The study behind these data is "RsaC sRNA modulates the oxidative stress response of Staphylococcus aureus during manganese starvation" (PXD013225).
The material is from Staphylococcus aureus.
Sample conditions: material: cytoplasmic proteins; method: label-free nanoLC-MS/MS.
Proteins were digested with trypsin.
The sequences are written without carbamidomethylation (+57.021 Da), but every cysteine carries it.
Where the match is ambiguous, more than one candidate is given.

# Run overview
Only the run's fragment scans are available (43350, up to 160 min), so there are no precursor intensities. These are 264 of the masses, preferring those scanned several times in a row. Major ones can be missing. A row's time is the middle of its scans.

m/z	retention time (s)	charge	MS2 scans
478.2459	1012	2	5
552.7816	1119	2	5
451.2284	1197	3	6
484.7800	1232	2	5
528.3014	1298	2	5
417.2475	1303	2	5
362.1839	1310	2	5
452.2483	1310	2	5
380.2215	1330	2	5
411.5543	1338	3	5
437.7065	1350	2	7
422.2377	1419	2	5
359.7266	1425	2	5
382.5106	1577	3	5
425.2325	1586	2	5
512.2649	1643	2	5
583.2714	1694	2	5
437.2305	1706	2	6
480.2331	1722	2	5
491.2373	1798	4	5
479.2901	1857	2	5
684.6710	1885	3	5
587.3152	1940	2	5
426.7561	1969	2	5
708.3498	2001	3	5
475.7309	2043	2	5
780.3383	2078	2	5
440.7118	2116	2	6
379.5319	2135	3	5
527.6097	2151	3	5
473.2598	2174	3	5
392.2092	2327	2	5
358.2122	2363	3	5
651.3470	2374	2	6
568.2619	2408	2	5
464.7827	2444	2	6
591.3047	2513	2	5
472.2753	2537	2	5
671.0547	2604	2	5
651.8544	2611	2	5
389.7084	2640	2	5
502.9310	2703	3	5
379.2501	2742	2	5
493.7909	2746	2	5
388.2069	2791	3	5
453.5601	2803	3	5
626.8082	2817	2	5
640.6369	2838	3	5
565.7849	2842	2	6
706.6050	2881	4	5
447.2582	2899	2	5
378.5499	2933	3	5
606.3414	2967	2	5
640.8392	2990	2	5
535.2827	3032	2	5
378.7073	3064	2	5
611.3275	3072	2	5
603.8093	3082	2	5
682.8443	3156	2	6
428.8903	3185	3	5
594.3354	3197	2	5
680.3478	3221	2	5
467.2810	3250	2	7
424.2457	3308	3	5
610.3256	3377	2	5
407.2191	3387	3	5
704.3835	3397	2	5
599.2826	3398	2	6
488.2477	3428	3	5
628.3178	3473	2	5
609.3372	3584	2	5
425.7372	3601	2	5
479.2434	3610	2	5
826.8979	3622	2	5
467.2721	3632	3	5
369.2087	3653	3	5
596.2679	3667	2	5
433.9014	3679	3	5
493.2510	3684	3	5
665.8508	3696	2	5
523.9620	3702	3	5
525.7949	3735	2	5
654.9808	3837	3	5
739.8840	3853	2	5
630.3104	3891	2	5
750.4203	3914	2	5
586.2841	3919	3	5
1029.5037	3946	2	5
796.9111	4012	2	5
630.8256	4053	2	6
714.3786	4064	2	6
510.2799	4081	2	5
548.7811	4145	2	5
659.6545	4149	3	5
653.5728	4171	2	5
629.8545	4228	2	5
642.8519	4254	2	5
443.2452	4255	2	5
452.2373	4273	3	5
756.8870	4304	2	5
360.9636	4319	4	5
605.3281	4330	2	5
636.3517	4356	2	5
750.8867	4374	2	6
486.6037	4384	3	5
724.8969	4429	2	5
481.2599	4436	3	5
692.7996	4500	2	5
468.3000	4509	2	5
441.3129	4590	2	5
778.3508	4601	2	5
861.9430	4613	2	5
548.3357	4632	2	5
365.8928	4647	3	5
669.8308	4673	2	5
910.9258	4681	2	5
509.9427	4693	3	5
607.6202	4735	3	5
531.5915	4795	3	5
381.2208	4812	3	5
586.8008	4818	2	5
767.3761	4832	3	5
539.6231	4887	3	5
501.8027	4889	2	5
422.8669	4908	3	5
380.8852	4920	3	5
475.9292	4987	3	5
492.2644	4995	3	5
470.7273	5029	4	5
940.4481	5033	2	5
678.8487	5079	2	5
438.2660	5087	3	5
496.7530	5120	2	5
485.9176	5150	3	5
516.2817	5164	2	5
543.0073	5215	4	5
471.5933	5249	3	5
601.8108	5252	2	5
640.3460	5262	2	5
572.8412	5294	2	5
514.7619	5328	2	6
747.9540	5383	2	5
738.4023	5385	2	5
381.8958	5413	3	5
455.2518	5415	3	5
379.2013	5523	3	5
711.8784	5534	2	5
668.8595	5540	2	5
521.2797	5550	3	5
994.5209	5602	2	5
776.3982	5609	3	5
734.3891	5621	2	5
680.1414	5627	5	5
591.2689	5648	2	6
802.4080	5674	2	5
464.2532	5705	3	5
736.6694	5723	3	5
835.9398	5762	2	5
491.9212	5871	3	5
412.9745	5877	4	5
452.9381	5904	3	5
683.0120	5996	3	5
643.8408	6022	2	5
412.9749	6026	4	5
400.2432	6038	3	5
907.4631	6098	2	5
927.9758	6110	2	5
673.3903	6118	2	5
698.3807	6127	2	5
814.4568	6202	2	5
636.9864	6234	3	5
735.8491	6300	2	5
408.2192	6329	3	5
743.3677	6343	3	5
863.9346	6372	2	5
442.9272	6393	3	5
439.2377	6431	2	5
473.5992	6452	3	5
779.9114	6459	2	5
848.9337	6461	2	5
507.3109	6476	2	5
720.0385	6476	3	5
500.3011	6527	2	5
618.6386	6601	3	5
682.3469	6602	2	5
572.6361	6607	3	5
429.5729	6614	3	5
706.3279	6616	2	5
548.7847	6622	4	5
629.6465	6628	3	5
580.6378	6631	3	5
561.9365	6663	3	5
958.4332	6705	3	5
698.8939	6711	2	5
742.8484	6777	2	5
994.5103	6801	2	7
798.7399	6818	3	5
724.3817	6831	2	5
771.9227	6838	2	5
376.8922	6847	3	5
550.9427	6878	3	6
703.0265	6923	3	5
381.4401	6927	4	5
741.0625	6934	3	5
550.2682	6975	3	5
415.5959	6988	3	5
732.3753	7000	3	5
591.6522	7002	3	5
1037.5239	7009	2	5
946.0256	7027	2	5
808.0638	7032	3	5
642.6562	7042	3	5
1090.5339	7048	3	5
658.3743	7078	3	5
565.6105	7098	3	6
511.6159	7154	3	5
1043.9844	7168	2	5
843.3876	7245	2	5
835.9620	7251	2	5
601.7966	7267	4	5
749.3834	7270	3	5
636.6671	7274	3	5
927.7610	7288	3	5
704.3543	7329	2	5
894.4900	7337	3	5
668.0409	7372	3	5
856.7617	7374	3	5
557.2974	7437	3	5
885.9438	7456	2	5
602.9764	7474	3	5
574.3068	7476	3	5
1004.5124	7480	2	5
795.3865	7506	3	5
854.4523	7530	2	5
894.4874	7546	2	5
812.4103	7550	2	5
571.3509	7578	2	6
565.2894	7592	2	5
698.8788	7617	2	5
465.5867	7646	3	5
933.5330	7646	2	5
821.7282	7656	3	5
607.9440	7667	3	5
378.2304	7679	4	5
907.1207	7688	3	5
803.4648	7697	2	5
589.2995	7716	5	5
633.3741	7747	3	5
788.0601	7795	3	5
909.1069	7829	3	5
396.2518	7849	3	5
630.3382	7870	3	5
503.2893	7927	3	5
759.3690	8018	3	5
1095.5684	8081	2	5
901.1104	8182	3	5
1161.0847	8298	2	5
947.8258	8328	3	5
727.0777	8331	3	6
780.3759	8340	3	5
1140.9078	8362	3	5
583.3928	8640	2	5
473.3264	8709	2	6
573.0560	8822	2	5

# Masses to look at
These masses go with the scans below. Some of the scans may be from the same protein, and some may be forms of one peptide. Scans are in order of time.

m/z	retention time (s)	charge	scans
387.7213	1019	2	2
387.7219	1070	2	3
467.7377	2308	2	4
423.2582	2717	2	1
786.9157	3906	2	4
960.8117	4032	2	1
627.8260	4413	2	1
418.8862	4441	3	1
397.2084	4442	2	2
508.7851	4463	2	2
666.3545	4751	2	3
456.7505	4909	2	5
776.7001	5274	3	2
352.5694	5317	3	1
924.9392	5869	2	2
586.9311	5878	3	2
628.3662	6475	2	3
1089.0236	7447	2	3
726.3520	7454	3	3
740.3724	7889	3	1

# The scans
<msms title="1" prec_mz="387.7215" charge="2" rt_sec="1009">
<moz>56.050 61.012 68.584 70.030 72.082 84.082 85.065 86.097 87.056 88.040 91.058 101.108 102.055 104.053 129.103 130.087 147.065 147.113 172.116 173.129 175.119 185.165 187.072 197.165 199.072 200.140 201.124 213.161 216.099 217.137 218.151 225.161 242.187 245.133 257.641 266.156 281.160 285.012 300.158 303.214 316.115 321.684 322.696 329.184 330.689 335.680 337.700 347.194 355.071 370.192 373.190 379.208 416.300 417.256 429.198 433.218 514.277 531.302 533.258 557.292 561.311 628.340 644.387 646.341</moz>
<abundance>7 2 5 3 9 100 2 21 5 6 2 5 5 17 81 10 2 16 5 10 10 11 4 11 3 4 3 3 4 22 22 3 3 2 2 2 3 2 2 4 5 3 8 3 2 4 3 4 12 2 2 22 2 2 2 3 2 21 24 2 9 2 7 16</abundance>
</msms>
Potential peptides:
1) KIGEEAK, 80%
2) something unlisted, 20%
Assignments: 84.082 [Imm-K-NH3], 86.097 [Imm-L/I], 101.108 [a1], 102.055 [Imm-E], 129.103 [y1-H2O], 130.087 [y1-NH3], 147.113 [y1], 200.140 [y2-H2O], 201.124 [y2-NH3], 218.151 [y2], 225.161 [b2-NH3], 242.187 [b2], 300.158 [internal-IGE], 316.115 [internal-GEE], 329.184 [y3-H2O], 347.194 [y3], 379.208 [parent-NH3^2], 429.198 [internal-IGEE], 533.258 [y5], 557.292 [b5], 646.341 [y6]

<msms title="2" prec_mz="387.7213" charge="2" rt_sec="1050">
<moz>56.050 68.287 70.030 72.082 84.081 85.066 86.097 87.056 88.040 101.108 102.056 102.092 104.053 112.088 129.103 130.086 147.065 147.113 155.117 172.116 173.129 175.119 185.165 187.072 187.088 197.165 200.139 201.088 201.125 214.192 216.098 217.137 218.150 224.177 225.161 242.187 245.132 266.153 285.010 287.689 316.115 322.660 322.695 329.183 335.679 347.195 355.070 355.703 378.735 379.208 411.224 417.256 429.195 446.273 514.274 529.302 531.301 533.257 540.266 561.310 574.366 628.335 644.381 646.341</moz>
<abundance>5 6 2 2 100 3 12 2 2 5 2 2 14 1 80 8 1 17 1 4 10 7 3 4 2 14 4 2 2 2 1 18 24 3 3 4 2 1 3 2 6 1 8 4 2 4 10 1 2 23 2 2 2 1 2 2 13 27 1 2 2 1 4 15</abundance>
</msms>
Potential peptides:
1) KIGEEAK, 85%
2) something unlisted, 15%
Assignments: 84.081 [Imm-K-NH3], 86.097 [Imm-L/I], 101.108 [a1], 102.056 [Imm-E], 129.103 [y1-H2O], 130.086 [y1-NH3], 147.113 [y1], 200.139 [y2-H2O], 201.125 [y2-NH3], 214.192 [a2], 218.150 [y2], 224.177 [b2-H2O], 225.161 [b2-NH3], 242.187 [b2], 316.115 [internal-GEE], 329.183 [y3-H2O], 347.195 [y3], 379.208 [parent-NH3^2], 411.224 [b4-NH3], 429.195 [internal-IGEE], 533.257 [y5], 540.266 [b5-NH3], 628.335 [b6], 646.341 [y6]

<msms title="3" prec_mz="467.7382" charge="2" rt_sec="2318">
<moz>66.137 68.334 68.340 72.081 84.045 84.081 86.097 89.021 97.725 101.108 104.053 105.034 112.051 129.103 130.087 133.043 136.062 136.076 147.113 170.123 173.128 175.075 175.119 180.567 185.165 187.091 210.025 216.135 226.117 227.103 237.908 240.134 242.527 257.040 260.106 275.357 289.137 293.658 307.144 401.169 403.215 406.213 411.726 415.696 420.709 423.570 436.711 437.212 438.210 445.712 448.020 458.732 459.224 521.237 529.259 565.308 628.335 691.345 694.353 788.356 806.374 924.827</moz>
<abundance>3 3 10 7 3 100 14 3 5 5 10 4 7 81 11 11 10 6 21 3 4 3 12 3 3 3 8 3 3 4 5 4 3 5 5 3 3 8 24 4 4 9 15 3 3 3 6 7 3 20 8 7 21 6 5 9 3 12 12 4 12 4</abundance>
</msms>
Potential peptides:
1) KDGIDVCK, 99%
Assignments: 72.081 [Imm-V], 84.081 [Imm-K-NH3], 86.097 [Imm-L/I], 101.108 [a1], 129.103 [y1-H2O], 130.087 [y1-NH3], 133.043 [Imm-C(cam)], 147.113 [y1], 216.135 [a2], 226.117 [b2-H2O], 227.103 [b2-NH3], 307.144 [y2], 401.169 [internal-DGID], 406.213 [y3], 458.732 [parent-H2O^2], 459.224 [parent-NH3^2], 521.237 [y4], 529.259 [b5], 628.335 [b6], 691.345 [y6], 788.356 [b7], 806.374 [y7]

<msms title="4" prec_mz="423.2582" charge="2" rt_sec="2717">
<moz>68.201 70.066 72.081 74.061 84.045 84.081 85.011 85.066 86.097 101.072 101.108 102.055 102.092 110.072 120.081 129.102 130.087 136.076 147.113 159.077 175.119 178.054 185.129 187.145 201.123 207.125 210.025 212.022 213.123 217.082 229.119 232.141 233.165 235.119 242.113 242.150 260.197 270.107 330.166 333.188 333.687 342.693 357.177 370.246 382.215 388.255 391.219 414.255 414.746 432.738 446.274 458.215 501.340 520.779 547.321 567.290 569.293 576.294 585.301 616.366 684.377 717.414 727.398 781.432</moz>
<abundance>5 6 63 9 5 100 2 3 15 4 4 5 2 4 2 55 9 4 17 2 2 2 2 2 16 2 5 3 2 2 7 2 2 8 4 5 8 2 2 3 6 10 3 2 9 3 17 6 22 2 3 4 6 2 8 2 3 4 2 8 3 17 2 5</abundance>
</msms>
Potential peptides:
1) KTDLQLK, 99%
Assignments: 74.061 [Imm-T], 84.045 [Imm-Q-NH3], 84.081 [Imm-K-NH3], 86.097 [Imm-L/I], 101.072 [Imm-Q], 101.108 [a1], 129.102 [y1-H2O], 130.087 [y1-NH3], 147.113 [y1], 213.123 [b2-NH3], 260.197 [y2], 330.166 [internal-TDL], 357.177 [internal-DLQ], 370.246 [y3-H2O], 388.255 [y3], 414.255 [parent-H2O^2], 414.746 [parent-NH3^2], 501.340 [y4], 569.293 [b5-NH3], 616.366 [y5], 717.414 [y6]
Probably mixed in: VEGTTPHTITGR (3+, m/z 423.56): 175.119 [y1], 229.119 [b2], 232.141 [y2], 333.188 [y3], 446.274 [y4], 547.321 [y5], 684.377 [y6], 781.432 [y7]

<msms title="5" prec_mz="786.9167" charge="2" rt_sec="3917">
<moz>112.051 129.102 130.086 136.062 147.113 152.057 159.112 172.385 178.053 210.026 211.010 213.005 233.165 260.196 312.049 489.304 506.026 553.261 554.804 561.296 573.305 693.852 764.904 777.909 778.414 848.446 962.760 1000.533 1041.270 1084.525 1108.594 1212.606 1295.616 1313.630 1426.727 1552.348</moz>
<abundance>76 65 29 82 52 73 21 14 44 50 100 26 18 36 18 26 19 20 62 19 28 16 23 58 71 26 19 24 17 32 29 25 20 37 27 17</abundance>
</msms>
Potential peptides:
1) SVTERPEGVEAGTLK, 90%
Assignments: 129.102 [y1-H2O], 130.086 [y1-NH3], 147.113 [y1], 159.112 [a2], 260.196 [y2], 489.304 [y5], 573.305 [b5], 777.909 [parent-H2O^2], 778.414 [parent-NH3^2], 1000.533 [y10], 1084.525 [b10], 1212.606 [b12], 1295.616 [b13-H2O], 1313.630 [b13], 1426.727 [b14]

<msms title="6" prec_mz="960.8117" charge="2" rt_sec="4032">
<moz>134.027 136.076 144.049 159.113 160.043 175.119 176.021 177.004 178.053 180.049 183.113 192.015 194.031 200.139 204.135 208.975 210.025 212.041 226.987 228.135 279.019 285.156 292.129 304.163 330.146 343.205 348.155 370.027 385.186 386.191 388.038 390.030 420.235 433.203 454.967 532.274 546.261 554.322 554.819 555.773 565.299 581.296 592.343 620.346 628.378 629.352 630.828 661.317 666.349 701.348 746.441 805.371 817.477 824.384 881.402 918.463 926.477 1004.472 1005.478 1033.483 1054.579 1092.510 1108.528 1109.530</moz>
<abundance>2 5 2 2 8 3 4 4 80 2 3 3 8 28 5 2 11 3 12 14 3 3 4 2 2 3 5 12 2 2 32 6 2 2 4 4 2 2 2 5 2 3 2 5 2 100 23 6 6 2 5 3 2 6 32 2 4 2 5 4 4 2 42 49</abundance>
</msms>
Potential peptides: none found

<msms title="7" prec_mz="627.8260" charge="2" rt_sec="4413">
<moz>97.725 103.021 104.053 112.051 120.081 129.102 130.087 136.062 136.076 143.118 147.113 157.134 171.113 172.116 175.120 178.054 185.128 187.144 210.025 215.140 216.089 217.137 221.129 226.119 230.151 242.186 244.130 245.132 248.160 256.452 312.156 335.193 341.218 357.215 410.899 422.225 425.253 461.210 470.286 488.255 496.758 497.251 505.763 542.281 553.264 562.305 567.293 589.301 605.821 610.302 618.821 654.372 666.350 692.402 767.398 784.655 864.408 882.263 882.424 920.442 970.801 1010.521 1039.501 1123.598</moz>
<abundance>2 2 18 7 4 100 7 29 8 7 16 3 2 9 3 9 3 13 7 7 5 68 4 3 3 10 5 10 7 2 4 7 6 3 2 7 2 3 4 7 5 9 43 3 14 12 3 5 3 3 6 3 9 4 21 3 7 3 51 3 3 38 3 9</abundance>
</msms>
Potential peptides:
1) MLKDTIMSSTK, 99%
Assignments: 104.053 [Imm-M], 129.102 [y1-H2O], 130.087 [y1-NH3], 147.113 [y1], 187.144 [internal-TI-CO], 215.140 [internal-TI], 217.137 [a2], 230.151 [y2-H2O], 242.186 [internal-LK], 244.130 [internal-KD], 245.132 [b2], 248.160 [y2], 335.193 [y3], 357.215 [internal-LKD], 422.225 [y4], 461.210 [internal-DTIM], 488.255 [b4], 496.758 [y9-H2O^2], 497.251 [y9-NH3^2], 505.763 [y9^2], 553.264 [y5], 562.305 [y10^2], 589.301 [b5], 618.821 [parent-H2O^2], 666.350 [y6], 767.398 [y7], 864.408 [y8-H2O], 882.424 [y8], 1010.521 [y9], 1123.598 [y10]

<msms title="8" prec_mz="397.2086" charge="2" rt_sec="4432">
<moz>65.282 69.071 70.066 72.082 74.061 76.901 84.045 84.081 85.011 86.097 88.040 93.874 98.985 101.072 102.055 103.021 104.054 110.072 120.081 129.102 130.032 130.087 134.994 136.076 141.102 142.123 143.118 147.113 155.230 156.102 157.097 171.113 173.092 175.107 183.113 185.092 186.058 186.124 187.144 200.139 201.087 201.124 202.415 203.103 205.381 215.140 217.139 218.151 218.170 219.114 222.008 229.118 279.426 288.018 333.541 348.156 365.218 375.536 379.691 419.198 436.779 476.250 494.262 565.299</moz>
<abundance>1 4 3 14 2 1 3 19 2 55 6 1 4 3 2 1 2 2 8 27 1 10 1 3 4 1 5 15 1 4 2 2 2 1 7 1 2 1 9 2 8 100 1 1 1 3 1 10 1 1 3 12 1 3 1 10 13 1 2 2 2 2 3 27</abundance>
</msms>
Potential peptides:
1) DLAEFAK, 98%
Assignments: 84.045 [Imm-E-H2O], 84.081 [Imm-K-NH3], 86.097 [Imm-L/I], 88.040 [a1], 102.055 [Imm-E], 120.081 [Imm-F], 129.102 [y1-H2O], 130.087 [y1-NH3], 147.113 [y1], 173.092 [internal-AE-CO], 200.139 [y2-H2O], 201.087 [internal-AE], 201.124 [a2], 218.151 [y2], 219.114 [internal-FA], 229.118 [b2], 348.156 [internal-AEF], 365.218 [y3], 476.250 [y4-H2O], 494.262 [y4], 565.299 [y5]

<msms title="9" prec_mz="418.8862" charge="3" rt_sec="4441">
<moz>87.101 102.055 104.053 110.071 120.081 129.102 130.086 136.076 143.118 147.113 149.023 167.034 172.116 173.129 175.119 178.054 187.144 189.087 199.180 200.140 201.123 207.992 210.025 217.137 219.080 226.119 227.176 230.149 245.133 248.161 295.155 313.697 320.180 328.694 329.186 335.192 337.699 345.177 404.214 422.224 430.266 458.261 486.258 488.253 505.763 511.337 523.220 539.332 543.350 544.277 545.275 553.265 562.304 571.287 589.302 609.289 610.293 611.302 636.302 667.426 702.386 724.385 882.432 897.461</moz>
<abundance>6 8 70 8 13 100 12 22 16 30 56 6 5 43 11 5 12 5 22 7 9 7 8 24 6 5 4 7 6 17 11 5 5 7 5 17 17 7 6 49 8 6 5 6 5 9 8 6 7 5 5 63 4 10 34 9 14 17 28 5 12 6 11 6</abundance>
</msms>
The same neutral mass as scan 7, in a different charge state and at about the same time. The peaks in common include scan 7's y1, y2, y3, y4, y5, y8, y9^2 and y10^2.
Potential peptides:
1) MLKDTIMSSTK, 99%
Assignments: 104.053 [Imm-M], 129.102 [y1-H2O], 130.086 [y1-NH3], 147.113 [y1], 189.087 [internal-ST], 217.137 [a2], 219.080 [internal-MS], 230.149 [y2-H2O], 245.133 [b2], 248.161 [y2], 295.155 [b5^2], 335.192 [y3], 345.177 [internal-KDT], 404.214 [y4-H2O], 422.224 [y4], 458.261 [internal-LKDT], 488.253 [b4], 505.763 [y9^2], 553.265 [y5], 562.304 [y10^2], 571.287 [b5-H2O], 589.302 [b5], 702.386 [b6], 882.432 [y8]

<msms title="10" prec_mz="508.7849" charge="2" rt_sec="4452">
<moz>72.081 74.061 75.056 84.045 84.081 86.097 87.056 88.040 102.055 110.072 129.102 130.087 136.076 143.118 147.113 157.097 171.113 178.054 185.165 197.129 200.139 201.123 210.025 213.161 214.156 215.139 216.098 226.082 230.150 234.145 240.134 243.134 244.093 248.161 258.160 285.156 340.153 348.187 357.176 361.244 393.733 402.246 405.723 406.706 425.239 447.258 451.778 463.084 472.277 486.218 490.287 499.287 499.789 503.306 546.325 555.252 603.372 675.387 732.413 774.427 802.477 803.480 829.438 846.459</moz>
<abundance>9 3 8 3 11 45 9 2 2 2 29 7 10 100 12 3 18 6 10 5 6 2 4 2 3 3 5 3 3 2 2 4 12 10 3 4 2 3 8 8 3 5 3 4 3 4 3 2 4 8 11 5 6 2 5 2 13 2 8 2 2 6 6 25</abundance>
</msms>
Potential peptides:
1) GINEIEITK, 99%
Assignments: 74.061 [Imm-T], 84.045 [Imm-E-H2O], 84.081 [Imm-K-NH3], 86.097 [Imm-L/I], 87.056 [Imm-N], 102.055 [Imm-E], 129.102 [y1-H2O], 130.087 [y1-NH3], 143.118 [a2], 147.113 [y1], 171.113 [b2], 197.129 [internal-IT-H2O], 215.139 [internal-IT], 216.098 [internal-NE-CO], 226.082 [internal-NE-H2O], 230.150 [y2-H2O], 243.134 [internal-EI], 244.093 [internal-NE], 248.161 [y2], 285.156 [b3], 357.176 [internal-INE], 361.244 [y3], 472.277 [y4-H2O], 486.218 [internal-NEIE], 490.287 [y4], 603.372 [y5], 732.413 [y6], 829.438 [y7-NH3], 846.459 [y7]

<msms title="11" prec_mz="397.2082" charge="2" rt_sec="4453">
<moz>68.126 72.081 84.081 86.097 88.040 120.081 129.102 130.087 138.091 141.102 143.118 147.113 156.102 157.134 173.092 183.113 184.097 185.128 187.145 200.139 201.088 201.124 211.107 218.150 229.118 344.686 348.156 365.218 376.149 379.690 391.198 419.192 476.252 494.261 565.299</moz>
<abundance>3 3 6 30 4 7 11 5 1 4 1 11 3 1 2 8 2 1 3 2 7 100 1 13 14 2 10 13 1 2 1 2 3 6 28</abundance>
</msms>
Same precursor as scan 8 and at about the same time. Shared peaks include that scan's b2, y1, y2, y3, y4 and y5.
Potential peptides:
1) DLAEFAK, 99%
Assignments: 84.081 [Imm-K-NH3], 86.097 [Imm-L/I], 88.040 [a1], 120.081 [Imm-F], 129.102 [y1-H2O], 130.087 [y1-NH3], 147.113 [y1], 157.134 [internal-LA-CO], 173.092 [internal-AE-CO], 185.128 [internal-LA], 200.139 [y2-H2O], 201.088 [internal-AE], 201.124 [a2], 211.107 [b2-H2O], 218.150 [y2], 229.118 [b2], 348.156 [internal-AEF], 365.218 [y3], 419.192 [internal-AEFA], 476.252 [y4-H2O], 494.261 [y4], 565.299 [y5]

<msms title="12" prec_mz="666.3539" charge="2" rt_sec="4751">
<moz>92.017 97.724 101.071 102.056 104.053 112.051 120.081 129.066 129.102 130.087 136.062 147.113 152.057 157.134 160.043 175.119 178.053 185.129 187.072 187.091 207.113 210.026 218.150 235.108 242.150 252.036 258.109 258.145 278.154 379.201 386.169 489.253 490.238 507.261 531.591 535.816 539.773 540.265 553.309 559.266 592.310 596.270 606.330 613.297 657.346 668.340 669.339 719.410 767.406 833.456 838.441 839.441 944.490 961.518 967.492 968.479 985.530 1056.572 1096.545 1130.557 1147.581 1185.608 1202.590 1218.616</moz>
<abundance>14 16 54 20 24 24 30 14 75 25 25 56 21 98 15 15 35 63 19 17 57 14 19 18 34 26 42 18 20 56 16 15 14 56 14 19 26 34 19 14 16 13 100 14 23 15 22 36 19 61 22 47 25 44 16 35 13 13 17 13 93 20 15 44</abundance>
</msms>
Potential peptides:
1) IAGEQNIVQTMK, 99%
Assignments: 101.071 [Imm-Q], 102.056 [Imm-E], 104.053 [Imm-M], 129.066 [internal-AG], 129.102 [y1-H2O], 130.087 [y1-NH3], 147.113 [y1], 157.134 [a2], 185.129 [b2], 187.072 [internal-GE], 242.150 [b3], 258.109 [internal-EQ], 278.154 [y2], 379.201 [y3], 386.169 [internal-AGEQ], 489.253 [y4-H2O], 490.238 [y4-NH3], 507.261 [y4], 596.270 [b6-NH3], 606.330 [y5], 613.297 [b6], 657.346 [parent-H2O^2], 719.410 [y6], 833.456 [y7], 944.490 [y8-NH3], 961.518 [y8], 1130.557 [y10-NH3], 1147.581 [y10], 1218.616 [y11]
Probably mixed in: SFQEAVDSYRK (2+, m/z 665.32): 235.108 [b2], 553.309 [y4], 668.340 [y5], 767.406 [y6], 838.441 [y7], 967.492 [y8]

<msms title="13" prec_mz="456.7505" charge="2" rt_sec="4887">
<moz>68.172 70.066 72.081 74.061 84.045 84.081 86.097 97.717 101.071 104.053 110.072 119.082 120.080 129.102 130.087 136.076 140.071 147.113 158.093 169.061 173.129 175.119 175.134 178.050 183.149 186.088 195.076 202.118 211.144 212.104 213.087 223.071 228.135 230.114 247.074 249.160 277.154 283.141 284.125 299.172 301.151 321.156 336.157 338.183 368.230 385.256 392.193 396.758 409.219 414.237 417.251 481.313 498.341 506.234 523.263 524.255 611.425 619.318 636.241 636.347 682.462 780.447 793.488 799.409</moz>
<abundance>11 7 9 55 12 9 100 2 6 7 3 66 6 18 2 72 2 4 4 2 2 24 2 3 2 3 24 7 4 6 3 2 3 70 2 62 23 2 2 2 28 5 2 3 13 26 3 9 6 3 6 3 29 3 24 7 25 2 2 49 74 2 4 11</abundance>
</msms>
Potential peptides:
1) LYINAYR, 99%
Assignments: 86.097 [Imm-L/I], 136.076 [Imm-Y], 158.093 [y1-NH3], 175.119 [y1], 249.160 [a2], 277.154 [b2], 299.172 [internal-INA], 321.156 [y2-NH3], 338.183 [y2], 392.193 [y3-NH3], 409.219 [y3], 506.234 [y4-NH3], 523.263 [y4], 619.318 [y5-NH3], 636.347 [y5], 799.409 [y6]
Probably mixed in: TQAILPLR (2+, m/z 456.29): 230.114 [b2], 301.151 [b3], 385.256 [y3], 414.237 [b4], 498.341 [y4], 611.425 [y5], 682.462 [y6]

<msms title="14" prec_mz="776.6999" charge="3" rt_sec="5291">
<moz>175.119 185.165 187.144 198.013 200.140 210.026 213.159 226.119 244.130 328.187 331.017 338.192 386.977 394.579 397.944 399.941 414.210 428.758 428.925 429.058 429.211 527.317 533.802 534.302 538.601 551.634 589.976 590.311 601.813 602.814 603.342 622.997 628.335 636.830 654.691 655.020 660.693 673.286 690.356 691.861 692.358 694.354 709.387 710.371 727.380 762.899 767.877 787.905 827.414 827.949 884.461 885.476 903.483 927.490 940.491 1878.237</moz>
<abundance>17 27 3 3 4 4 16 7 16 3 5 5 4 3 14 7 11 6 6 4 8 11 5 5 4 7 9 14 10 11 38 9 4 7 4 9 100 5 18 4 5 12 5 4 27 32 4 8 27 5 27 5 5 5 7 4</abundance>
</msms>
Potential peptides: unidentified

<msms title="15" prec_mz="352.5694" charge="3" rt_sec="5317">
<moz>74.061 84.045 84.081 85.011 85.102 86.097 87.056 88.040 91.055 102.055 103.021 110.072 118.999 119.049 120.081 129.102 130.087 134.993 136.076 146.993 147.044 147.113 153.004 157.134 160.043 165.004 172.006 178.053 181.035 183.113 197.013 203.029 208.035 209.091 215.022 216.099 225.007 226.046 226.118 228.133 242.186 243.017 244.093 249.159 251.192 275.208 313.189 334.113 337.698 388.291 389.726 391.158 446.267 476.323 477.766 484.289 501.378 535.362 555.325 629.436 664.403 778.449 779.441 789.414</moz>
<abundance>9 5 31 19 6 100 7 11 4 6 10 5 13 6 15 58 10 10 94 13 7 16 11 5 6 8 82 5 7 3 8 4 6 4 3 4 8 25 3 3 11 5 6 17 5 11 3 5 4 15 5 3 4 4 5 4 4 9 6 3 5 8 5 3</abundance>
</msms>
Potential peptides:
1) NKLAGAILKK, 99%
Assignments: 74.061 [y1^2], 84.081 [Imm-K-NH3], 86.097 [Imm-L/I], 87.056 [a1], 129.102 [y1-H2O], 130.087 [y1-NH3], 147.113 [y1], 226.118 [b2-NH3], 251.192 [y4^2], 275.208 [y2], 313.189 [internal-LAGA], 388.291 [y3], 484.289 [b5], 501.378 [y4], 555.325 [b6], 629.436 [y6]

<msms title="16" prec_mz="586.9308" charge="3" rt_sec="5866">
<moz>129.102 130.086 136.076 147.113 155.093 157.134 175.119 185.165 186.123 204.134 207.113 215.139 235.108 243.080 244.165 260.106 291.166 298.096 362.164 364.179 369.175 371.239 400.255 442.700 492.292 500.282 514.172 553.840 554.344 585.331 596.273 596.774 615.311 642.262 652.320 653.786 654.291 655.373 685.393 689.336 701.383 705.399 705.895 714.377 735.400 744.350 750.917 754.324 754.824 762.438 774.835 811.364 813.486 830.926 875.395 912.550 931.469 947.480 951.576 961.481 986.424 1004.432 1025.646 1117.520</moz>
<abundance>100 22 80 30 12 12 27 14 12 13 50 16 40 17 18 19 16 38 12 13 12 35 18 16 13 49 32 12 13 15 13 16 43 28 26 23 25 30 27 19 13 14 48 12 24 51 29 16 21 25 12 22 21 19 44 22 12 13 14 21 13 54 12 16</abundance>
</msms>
Potential peptides:
1) HCSEKIEMEDEPVR, 99%
Assignments: 175.119 [y1], 186.123 [y3^2], 298.096 [b2], 369.175 [b6-H2O^2], 371.239 [y3], 442.700 [b7^2], 500.282 [y4], 514.172 [b4], 615.311 [y5], 642.262 [b5], 744.350 [y6], 811.364 [y13^2], 875.395 [y7], 986.424 [y8-H2O], 1004.432 [y8], 1117.520 [y9]

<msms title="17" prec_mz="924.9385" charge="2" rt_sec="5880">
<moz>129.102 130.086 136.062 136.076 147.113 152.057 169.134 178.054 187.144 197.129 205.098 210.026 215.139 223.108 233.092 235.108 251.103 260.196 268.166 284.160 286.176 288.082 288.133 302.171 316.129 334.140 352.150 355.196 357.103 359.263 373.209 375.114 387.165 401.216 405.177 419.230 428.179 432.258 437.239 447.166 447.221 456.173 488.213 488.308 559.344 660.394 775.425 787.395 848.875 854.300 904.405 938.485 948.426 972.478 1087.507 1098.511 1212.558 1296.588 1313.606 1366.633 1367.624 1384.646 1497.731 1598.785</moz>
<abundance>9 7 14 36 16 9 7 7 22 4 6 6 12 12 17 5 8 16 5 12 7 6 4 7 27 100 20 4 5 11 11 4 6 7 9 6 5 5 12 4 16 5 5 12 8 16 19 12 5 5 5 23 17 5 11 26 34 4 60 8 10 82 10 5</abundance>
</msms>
Potential peptides:
1) YSTIATNCYDTAEVIK, 99%
Assignments: 129.102 [y1-H2O], 130.086 [y1-NH3], 136.076 [Imm-Y], 147.113 [y1], 187.144 [internal-TI-CO], 197.129 [internal-TI-H2O], 215.139 [internal-TI], 223.108 [a2], 233.092 [b2-H2O], 251.103 [b2], 260.196 [y2], 268.166 [internal-TIA-H2O], 284.160 [internal-STI-H2O], 286.176 [internal-TIA], 302.171 [internal-STI], 334.140 [b3-H2O], 352.150 [b3], 359.263 [y3], 373.209 [internal-STIA], 447.166 [internal-ATNC], 447.221 [b4-H2O], 488.308 [y4], 559.344 [y5], 660.394 [y6], 775.425 [y7], 938.485 [y8], 1098.511 [y9], 1212.558 [y10], 1296.588 [y11-NH3], 1313.606 [y11], 1366.633 [y12-H2O], 1367.624 [y12-NH3], 1384.646 [y12], 1497.731 [y13], 1598.785 [y14]

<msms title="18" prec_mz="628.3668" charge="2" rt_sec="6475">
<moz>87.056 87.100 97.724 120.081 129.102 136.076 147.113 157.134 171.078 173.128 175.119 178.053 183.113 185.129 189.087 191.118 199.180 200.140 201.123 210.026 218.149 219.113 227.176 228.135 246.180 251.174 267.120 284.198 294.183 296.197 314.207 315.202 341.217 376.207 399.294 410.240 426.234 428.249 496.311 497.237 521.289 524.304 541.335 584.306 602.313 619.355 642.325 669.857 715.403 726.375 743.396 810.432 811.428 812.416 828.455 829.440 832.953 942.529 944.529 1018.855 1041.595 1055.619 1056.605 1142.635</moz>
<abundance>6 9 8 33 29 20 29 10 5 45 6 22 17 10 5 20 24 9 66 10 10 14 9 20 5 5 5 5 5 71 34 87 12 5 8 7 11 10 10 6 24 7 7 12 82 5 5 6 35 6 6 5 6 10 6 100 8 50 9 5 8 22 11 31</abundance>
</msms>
Potential peptides:
1) ISLLNIGTEPAK, 99%
Assignments: 87.056 [Imm-N], 129.102 [y1-H2O], 147.113 [y1], 173.128 [a2], 183.113 [b2-H2O], 199.180 [internal-LL-CO], 200.140 [y2-H2O], 201.123 [b2], 218.149 [y2], 227.176 [internal-LL], 228.135 [internal-LN], 296.197 [b3-H2O], 314.207 [b3], 315.202 [y3], 341.217 [internal-LLN], 426.234 [y4-H2O], 428.249 [internal-SLLN], 524.304 [b5-NH3], 541.335 [b5], 584.306 [y6-H2O], 602.313 [y6], 619.355 [parent-H2O^2], 715.403 [y7], 811.428 [y8-H2O], 812.416 [y8-NH3], 829.440 [y8], 942.529 [y9], 1142.635 [y11]

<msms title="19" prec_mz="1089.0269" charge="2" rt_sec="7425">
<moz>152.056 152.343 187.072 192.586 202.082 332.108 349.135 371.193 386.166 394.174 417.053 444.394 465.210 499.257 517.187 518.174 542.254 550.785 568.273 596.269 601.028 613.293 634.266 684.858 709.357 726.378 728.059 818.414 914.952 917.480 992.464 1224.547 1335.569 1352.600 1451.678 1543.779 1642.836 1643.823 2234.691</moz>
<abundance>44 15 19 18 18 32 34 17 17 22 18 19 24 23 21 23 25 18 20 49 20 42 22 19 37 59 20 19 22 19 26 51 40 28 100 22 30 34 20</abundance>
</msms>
Against scan 12, this peptide measures about 845.35 Da heavier. Recurring here: scan 12's b6. Shifted by that mass: scan 12's y1 to 992.464 (y9 here), y3 to 1224.547 (y11 here), y4 to 1352.600 (y12 here), y5 to 1451.678 (y13 here).
Potential peptides:
1) IAGEQNIVQTMKETVGESNE, 99%
Assignments: 187.072 [internal-GE], 202.082 [internal-SN], 332.108 [y3-NH3], 349.135 [y3], 371.193 [b4], 386.166 [internal-AGEQ], 499.257 [b5], 517.187 [y5-H2O], 518.174 [y5-NH3], 596.269 [b6-NH3], 613.293 [b6], 634.266 [y6], 709.357 [b7-NH3], 726.378 [b7], 914.952 [b17^2], 992.464 [y9], 1224.547 [y11], 1335.569 [y12-NH3], 1352.600 [y12], 1451.678 [y13], 1543.779 [b14], 1642.836 [b15]

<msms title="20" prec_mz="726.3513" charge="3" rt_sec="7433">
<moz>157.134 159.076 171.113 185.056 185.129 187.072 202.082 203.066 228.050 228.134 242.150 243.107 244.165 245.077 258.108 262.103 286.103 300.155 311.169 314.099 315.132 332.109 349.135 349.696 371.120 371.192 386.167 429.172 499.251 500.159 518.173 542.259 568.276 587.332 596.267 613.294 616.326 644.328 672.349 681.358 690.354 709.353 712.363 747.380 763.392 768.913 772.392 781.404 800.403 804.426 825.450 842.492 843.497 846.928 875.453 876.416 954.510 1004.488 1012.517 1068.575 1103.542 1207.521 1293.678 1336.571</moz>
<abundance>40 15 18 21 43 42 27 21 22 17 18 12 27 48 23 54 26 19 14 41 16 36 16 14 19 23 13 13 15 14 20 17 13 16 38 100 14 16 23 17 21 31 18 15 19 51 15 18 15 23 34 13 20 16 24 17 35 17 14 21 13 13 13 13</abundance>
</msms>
Same neutral mass as scan 19, in a different charge state and at about the same time. Recurring here: that scan's b4, b5, b6 and y3.
Potential peptides:
1) IAGEQNIVQTMKETVGESNE, 90%
Assignments: 157.134 [a2], 185.129 [b2], 242.150 [b3], 245.077 [y2-NH3], 258.108 [internal-AGE], 262.103 [y2], 315.132 [internal-GEQ], 332.109 [y3-NH3], 349.135 [y3], 371.192 [b4], 386.167 [internal-AGEQ], 429.172 [internal-GEQN], 499.251 [b5], 518.173 [y5-NH3], 596.267 [b6-NH3], 613.294 [b6], 709.353 [b7-NH3], 763.392 [b14-H2O^2], 772.392 [b14^2], 825.450 [b8], 1207.521 [y11-NH3]

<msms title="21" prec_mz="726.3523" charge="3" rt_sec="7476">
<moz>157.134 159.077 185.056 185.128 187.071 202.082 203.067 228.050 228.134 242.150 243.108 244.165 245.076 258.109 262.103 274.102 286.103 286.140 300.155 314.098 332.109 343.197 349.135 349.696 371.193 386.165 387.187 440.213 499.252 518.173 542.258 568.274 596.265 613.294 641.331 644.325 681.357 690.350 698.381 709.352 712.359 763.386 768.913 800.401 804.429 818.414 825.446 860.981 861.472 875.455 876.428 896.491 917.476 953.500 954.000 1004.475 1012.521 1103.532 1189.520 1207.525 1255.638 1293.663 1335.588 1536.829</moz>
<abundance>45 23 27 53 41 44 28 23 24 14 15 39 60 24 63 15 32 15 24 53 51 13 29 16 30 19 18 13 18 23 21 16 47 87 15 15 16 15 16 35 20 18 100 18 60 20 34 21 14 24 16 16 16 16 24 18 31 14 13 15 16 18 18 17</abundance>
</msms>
Same precursor as scan 20. Recurring here: that scan's b2, b3, b4, b5, b6, b8, y2 and y3.
Potential peptides:
1) IAGEQNIVQTMKETVGESNE, 90%
Assignments: 157.134 [a2], 185.128 [b2], 242.150 [b3], 245.076 [y2-NH3], 258.109 [internal-AGE], 262.103 [y2], 274.102 [internal-GES], 286.140 [internal-VGE], 332.109 [y3-NH3], 343.197 [a4], 349.135 [y3], 371.193 [b4], 386.165 [internal-AGEQ], 387.187 [internal-ETVG], 499.252 [b5], 518.173 [y5-NH3], 596.265 [b6-NH3], 613.294 [b6], 709.352 [b7-NH3], 763.386 [b14-H2O^2], 825.446 [b8], 953.500 [b9], 1207.525 [y11-NH3]

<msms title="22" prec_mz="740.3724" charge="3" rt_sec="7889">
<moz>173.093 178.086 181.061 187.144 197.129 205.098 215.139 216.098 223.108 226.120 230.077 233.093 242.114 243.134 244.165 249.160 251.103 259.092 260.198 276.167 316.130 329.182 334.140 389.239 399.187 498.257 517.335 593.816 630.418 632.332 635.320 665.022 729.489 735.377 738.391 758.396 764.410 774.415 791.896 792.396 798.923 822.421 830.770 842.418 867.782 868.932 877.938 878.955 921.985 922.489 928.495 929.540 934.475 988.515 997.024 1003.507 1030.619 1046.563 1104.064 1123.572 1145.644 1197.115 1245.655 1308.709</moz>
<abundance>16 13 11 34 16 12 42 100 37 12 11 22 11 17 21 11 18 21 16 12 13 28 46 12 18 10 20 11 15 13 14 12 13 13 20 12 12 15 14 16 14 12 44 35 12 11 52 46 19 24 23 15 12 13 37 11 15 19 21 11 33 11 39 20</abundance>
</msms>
Against scan 17, the neutral mass is about 370.23 Da heavier. The peaks in common include scan 17's b2 and y2. Shifted by that mass: that scan's y1 to 517.335 (y4 here), y3 to 729.489 (y6 here), y6 to 1030.619 (y9 here), y7 to 1145.644 (y10 here), y8 to 1308.709 (y11 here).
Potential peptides:
1) YSTIATNCYDTAEVIKELK, 90%
Assignments: 223.108 [a2], 233.093 [b2-H2O], 251.103 [b2], 260.198 [y2], 334.140 [b3-H2O], 389.239 [y3], 517.335 [y4], 630.418 [y5], 729.489 [y6], 791.896 [y13^2], 792.396 [y13^2 iso1], 842.418 [y14^2], 868.932 [y15-H2O^2], 877.938 [y15^2], 934.475 [y16^2], 1030.619 [y9], 1145.644 [y10], 1308.709 [y11]

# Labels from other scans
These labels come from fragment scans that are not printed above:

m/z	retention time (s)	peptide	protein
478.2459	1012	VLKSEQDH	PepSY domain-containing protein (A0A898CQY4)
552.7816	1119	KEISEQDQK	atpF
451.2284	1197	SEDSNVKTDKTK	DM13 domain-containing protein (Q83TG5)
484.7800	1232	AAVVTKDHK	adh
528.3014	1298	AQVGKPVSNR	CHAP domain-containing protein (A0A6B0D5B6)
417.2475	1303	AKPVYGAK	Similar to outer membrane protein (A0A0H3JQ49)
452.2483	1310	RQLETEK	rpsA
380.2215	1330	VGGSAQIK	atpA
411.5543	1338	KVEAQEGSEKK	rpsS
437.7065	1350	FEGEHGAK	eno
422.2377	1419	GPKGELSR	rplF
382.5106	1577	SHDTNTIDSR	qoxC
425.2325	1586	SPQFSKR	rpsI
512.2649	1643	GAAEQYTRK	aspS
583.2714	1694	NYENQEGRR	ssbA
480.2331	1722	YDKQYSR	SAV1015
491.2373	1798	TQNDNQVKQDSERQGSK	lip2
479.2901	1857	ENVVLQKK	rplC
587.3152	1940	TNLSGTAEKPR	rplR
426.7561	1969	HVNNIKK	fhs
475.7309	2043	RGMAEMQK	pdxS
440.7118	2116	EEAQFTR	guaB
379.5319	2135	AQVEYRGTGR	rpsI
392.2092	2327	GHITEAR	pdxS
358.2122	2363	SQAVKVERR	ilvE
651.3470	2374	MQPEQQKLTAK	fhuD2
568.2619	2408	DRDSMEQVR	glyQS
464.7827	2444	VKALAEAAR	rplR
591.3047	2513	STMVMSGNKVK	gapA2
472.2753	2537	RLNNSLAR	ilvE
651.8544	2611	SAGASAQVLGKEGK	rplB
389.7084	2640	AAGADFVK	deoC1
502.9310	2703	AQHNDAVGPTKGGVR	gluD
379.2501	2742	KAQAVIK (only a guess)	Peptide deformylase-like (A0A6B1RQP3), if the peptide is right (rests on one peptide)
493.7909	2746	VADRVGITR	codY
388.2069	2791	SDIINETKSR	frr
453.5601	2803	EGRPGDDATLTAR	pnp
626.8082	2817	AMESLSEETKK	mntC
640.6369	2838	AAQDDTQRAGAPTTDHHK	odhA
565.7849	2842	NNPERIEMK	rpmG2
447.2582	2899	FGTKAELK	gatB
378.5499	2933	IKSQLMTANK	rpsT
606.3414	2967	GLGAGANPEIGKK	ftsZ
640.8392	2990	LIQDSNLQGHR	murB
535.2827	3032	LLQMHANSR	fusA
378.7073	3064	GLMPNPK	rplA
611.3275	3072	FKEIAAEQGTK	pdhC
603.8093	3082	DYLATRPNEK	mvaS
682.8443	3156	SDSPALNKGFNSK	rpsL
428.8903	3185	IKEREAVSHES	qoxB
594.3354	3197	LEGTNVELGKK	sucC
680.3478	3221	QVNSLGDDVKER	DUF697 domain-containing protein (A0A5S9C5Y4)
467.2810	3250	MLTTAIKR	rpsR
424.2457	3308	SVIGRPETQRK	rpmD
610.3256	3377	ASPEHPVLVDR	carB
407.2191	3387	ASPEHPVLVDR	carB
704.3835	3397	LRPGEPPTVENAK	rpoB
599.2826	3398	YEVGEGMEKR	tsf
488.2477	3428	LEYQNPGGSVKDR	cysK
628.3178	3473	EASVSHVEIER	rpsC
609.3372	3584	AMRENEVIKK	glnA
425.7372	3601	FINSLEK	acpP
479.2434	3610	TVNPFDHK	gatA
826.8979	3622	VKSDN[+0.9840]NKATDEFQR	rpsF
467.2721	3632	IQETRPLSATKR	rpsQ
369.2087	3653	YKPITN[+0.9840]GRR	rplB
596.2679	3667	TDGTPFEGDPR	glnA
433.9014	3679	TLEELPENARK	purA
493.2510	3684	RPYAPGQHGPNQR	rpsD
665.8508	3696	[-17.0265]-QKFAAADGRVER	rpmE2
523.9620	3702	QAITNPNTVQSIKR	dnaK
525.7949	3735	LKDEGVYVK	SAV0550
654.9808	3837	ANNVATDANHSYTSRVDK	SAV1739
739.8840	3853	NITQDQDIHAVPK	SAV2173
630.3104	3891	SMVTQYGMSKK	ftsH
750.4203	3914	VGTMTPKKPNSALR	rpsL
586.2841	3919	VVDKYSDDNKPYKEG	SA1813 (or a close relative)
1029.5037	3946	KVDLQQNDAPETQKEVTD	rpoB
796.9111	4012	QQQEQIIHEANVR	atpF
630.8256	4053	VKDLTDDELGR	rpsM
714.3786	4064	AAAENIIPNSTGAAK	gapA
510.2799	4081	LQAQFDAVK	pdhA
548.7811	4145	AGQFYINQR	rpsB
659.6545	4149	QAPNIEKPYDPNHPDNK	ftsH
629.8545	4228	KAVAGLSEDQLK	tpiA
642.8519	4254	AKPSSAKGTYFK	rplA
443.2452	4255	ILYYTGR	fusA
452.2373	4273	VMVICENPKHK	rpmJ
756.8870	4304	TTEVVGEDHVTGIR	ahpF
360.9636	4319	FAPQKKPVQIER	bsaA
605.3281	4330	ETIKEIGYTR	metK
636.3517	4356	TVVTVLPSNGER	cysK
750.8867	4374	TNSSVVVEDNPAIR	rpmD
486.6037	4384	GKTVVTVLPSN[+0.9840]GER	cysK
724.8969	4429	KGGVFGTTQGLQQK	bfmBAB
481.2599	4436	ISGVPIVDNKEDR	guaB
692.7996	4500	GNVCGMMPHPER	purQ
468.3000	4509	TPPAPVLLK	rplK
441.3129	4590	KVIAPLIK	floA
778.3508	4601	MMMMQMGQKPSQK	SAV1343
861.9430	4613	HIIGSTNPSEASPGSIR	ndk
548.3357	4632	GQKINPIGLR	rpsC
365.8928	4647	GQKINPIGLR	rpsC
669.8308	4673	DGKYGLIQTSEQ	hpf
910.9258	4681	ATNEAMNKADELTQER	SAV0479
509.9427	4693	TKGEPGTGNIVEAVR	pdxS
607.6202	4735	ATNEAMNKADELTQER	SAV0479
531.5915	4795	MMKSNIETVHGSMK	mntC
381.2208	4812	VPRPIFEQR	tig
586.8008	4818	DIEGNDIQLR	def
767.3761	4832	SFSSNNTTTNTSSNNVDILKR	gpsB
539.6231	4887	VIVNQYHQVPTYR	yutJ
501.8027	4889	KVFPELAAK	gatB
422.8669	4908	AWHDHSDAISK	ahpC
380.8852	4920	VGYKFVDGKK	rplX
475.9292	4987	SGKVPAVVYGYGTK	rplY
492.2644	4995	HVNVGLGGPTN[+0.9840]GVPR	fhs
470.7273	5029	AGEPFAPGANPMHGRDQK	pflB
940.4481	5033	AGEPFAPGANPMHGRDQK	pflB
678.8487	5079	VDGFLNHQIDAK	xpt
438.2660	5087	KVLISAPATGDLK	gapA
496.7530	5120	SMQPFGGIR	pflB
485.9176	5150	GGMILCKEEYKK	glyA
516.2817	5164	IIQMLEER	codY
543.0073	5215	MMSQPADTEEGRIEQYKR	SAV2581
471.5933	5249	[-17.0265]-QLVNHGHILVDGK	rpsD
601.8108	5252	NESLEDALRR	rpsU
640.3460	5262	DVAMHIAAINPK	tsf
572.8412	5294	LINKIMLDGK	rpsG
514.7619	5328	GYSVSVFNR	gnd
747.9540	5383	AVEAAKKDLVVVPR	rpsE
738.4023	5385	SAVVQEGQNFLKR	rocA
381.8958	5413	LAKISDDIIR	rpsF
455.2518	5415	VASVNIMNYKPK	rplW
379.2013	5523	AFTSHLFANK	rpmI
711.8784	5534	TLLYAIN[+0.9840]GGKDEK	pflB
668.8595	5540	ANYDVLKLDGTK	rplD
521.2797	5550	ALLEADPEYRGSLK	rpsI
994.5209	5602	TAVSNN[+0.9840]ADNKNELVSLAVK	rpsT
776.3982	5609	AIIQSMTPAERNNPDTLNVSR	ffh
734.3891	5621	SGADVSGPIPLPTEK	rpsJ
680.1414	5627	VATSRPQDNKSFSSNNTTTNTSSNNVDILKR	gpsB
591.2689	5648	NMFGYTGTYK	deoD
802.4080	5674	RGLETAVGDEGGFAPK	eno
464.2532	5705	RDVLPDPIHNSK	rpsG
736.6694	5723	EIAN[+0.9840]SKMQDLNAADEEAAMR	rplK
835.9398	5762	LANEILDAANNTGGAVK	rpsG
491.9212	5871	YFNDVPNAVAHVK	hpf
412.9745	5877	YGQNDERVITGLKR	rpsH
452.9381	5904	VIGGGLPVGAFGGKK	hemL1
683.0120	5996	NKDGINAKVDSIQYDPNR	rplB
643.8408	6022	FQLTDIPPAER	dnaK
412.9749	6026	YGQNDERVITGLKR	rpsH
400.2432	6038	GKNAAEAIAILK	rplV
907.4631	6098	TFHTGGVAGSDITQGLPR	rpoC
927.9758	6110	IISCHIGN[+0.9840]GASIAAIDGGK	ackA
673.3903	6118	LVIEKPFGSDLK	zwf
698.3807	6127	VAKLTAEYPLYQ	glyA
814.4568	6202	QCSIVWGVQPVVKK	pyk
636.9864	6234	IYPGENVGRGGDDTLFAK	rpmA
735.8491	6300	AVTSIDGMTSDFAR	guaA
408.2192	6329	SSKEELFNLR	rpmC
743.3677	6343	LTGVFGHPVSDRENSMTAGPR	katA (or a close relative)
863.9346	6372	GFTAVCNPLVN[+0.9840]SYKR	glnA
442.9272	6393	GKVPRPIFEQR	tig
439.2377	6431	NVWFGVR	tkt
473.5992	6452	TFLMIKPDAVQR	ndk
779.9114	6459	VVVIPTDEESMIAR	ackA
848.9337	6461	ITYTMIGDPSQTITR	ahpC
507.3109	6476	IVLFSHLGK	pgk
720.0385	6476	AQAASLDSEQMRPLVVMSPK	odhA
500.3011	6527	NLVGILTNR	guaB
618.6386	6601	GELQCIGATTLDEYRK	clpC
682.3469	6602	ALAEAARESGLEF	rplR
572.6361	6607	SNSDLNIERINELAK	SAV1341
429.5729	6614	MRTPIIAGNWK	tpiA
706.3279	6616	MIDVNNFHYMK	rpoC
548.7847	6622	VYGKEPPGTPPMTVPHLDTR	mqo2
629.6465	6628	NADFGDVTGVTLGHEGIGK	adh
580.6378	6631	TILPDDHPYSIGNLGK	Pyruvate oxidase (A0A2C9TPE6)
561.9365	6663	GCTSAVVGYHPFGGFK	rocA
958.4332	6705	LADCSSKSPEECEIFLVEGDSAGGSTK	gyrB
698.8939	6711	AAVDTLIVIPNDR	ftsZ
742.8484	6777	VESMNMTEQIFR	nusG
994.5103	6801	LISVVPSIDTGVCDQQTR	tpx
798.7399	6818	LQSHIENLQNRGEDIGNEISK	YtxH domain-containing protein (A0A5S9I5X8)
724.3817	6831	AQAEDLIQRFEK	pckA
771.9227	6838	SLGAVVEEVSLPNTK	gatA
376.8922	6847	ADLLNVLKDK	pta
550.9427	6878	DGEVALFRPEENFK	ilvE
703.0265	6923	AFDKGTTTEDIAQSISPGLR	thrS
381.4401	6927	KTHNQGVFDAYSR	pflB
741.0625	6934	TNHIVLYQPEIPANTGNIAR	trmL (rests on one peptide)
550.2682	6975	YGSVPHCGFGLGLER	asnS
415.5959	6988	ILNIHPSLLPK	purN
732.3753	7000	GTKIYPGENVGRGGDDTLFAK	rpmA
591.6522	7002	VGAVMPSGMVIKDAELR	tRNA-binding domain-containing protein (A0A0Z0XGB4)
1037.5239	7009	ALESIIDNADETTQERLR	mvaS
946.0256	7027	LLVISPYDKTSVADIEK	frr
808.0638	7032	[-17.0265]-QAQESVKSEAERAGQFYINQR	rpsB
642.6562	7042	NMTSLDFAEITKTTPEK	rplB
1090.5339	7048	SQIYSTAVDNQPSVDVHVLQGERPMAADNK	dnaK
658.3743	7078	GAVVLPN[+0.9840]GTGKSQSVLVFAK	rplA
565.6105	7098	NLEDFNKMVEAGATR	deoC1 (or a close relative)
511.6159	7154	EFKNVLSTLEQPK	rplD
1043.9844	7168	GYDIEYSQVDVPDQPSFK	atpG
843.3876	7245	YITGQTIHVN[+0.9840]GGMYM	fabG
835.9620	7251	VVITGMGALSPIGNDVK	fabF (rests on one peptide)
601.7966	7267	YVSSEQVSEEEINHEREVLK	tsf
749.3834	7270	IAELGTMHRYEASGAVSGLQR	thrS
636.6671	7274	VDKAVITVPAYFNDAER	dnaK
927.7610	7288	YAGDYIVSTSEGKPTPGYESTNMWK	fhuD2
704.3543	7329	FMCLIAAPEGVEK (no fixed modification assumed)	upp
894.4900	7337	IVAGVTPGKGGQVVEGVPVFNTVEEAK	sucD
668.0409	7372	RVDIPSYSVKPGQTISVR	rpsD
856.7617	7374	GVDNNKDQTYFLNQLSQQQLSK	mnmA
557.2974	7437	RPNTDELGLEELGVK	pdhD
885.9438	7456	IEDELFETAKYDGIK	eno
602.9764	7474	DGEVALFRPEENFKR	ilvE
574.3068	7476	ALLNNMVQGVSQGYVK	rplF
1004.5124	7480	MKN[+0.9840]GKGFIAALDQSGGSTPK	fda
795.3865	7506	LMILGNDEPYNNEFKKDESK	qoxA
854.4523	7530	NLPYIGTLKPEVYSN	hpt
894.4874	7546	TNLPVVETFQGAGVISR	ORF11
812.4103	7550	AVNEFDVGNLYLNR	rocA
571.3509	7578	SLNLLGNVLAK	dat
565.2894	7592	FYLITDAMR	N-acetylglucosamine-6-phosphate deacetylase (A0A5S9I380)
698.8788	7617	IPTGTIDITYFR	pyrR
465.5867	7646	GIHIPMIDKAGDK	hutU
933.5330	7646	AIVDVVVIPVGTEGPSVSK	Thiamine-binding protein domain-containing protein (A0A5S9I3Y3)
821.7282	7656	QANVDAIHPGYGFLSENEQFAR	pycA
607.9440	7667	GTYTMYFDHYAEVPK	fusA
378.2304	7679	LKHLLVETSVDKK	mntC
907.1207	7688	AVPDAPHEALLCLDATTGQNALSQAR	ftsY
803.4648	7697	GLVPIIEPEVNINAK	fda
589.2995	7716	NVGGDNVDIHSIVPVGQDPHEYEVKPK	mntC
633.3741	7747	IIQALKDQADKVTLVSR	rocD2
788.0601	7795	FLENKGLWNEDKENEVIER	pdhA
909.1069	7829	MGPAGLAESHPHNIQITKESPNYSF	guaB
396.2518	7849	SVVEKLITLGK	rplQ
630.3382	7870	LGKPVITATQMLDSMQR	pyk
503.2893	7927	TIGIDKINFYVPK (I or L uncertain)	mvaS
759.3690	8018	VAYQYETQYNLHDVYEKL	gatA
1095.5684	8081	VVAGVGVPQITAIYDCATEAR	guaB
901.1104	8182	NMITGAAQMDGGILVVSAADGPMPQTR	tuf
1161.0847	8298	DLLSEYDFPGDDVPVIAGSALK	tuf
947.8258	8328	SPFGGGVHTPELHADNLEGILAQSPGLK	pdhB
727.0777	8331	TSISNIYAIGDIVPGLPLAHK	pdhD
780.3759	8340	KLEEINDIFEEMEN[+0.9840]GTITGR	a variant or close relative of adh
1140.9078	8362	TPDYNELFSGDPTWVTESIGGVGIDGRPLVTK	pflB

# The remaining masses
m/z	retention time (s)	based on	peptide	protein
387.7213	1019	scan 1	KIGEEAK (uncertain)	frr, if the peptide is right
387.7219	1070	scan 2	KIGEEAK	frr
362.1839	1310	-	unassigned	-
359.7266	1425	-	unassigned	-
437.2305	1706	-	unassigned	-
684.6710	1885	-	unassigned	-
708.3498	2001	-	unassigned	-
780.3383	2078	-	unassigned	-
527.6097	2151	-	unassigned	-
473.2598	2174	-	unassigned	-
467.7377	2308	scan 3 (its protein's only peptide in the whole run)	KDGIDVCK	DNA-binding response regulator (A0A641A5H1) (rests on one peptide)
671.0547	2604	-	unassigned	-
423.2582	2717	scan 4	KTDLQLK	Uncharacterized protein (W8TTZ7)
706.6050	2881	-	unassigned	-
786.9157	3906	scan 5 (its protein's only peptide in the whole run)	SVTERPEGVEAGTLK	UDP-N-acetylglucosamine 2-epimerase (non-hydrolyzing) (A0A5S9EVJ1) (rests on one peptide)
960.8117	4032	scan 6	unassigned	-
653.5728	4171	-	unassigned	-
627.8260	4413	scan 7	MLKDTIMSSTK	plsX
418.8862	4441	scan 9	MLKDTIMSSTK	plsX
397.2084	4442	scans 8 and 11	DLAEFAK	plsX
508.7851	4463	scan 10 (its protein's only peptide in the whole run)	GINEIEITK	DUF3388 domain-containing protein (A0A7Z1N1E9) (rests on one peptide)
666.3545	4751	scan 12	IAGEQNIVQTMK	plsX
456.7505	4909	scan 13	LYINAYR	Uncharacterized protein (W8TTZ7)
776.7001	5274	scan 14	unassigned	-
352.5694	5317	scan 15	NKLAGAILKK	plsX
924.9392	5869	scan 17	YSTIATNCYDTAEVIK	Uncharacterized protein (W8TTZ7)
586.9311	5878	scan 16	HCSEKIEMEDEPVR	plsX
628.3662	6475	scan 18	ISLLNIGTEPAK	plsX
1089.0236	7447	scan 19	IAGEQNIVQTMKETVGESNE	plsX
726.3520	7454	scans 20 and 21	IAGEQNIVQTMKETVGESNE	plsX
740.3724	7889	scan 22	YSTIATNCYDTAEVIKELK	Uncharacterized protein (W8TTZ7)
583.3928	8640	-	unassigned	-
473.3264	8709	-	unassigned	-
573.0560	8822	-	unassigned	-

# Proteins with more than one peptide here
- Scans 4, 13, 17 and 22: 4 peptides of Uncharacterized protein (ACR79_03030, W8TTZ7). These scans cover residues 35-41 and 46-71 of its 71 residues.
- Scans 7, 8, 9, 11, 12, 15, 16, 18, 19, 20 and 21: 7 peptides of Phosphate acyltransferase (plsX, P65738). These scans cover residues 54-67, 170-181, 242-269 and 309-328 of its 328 residues.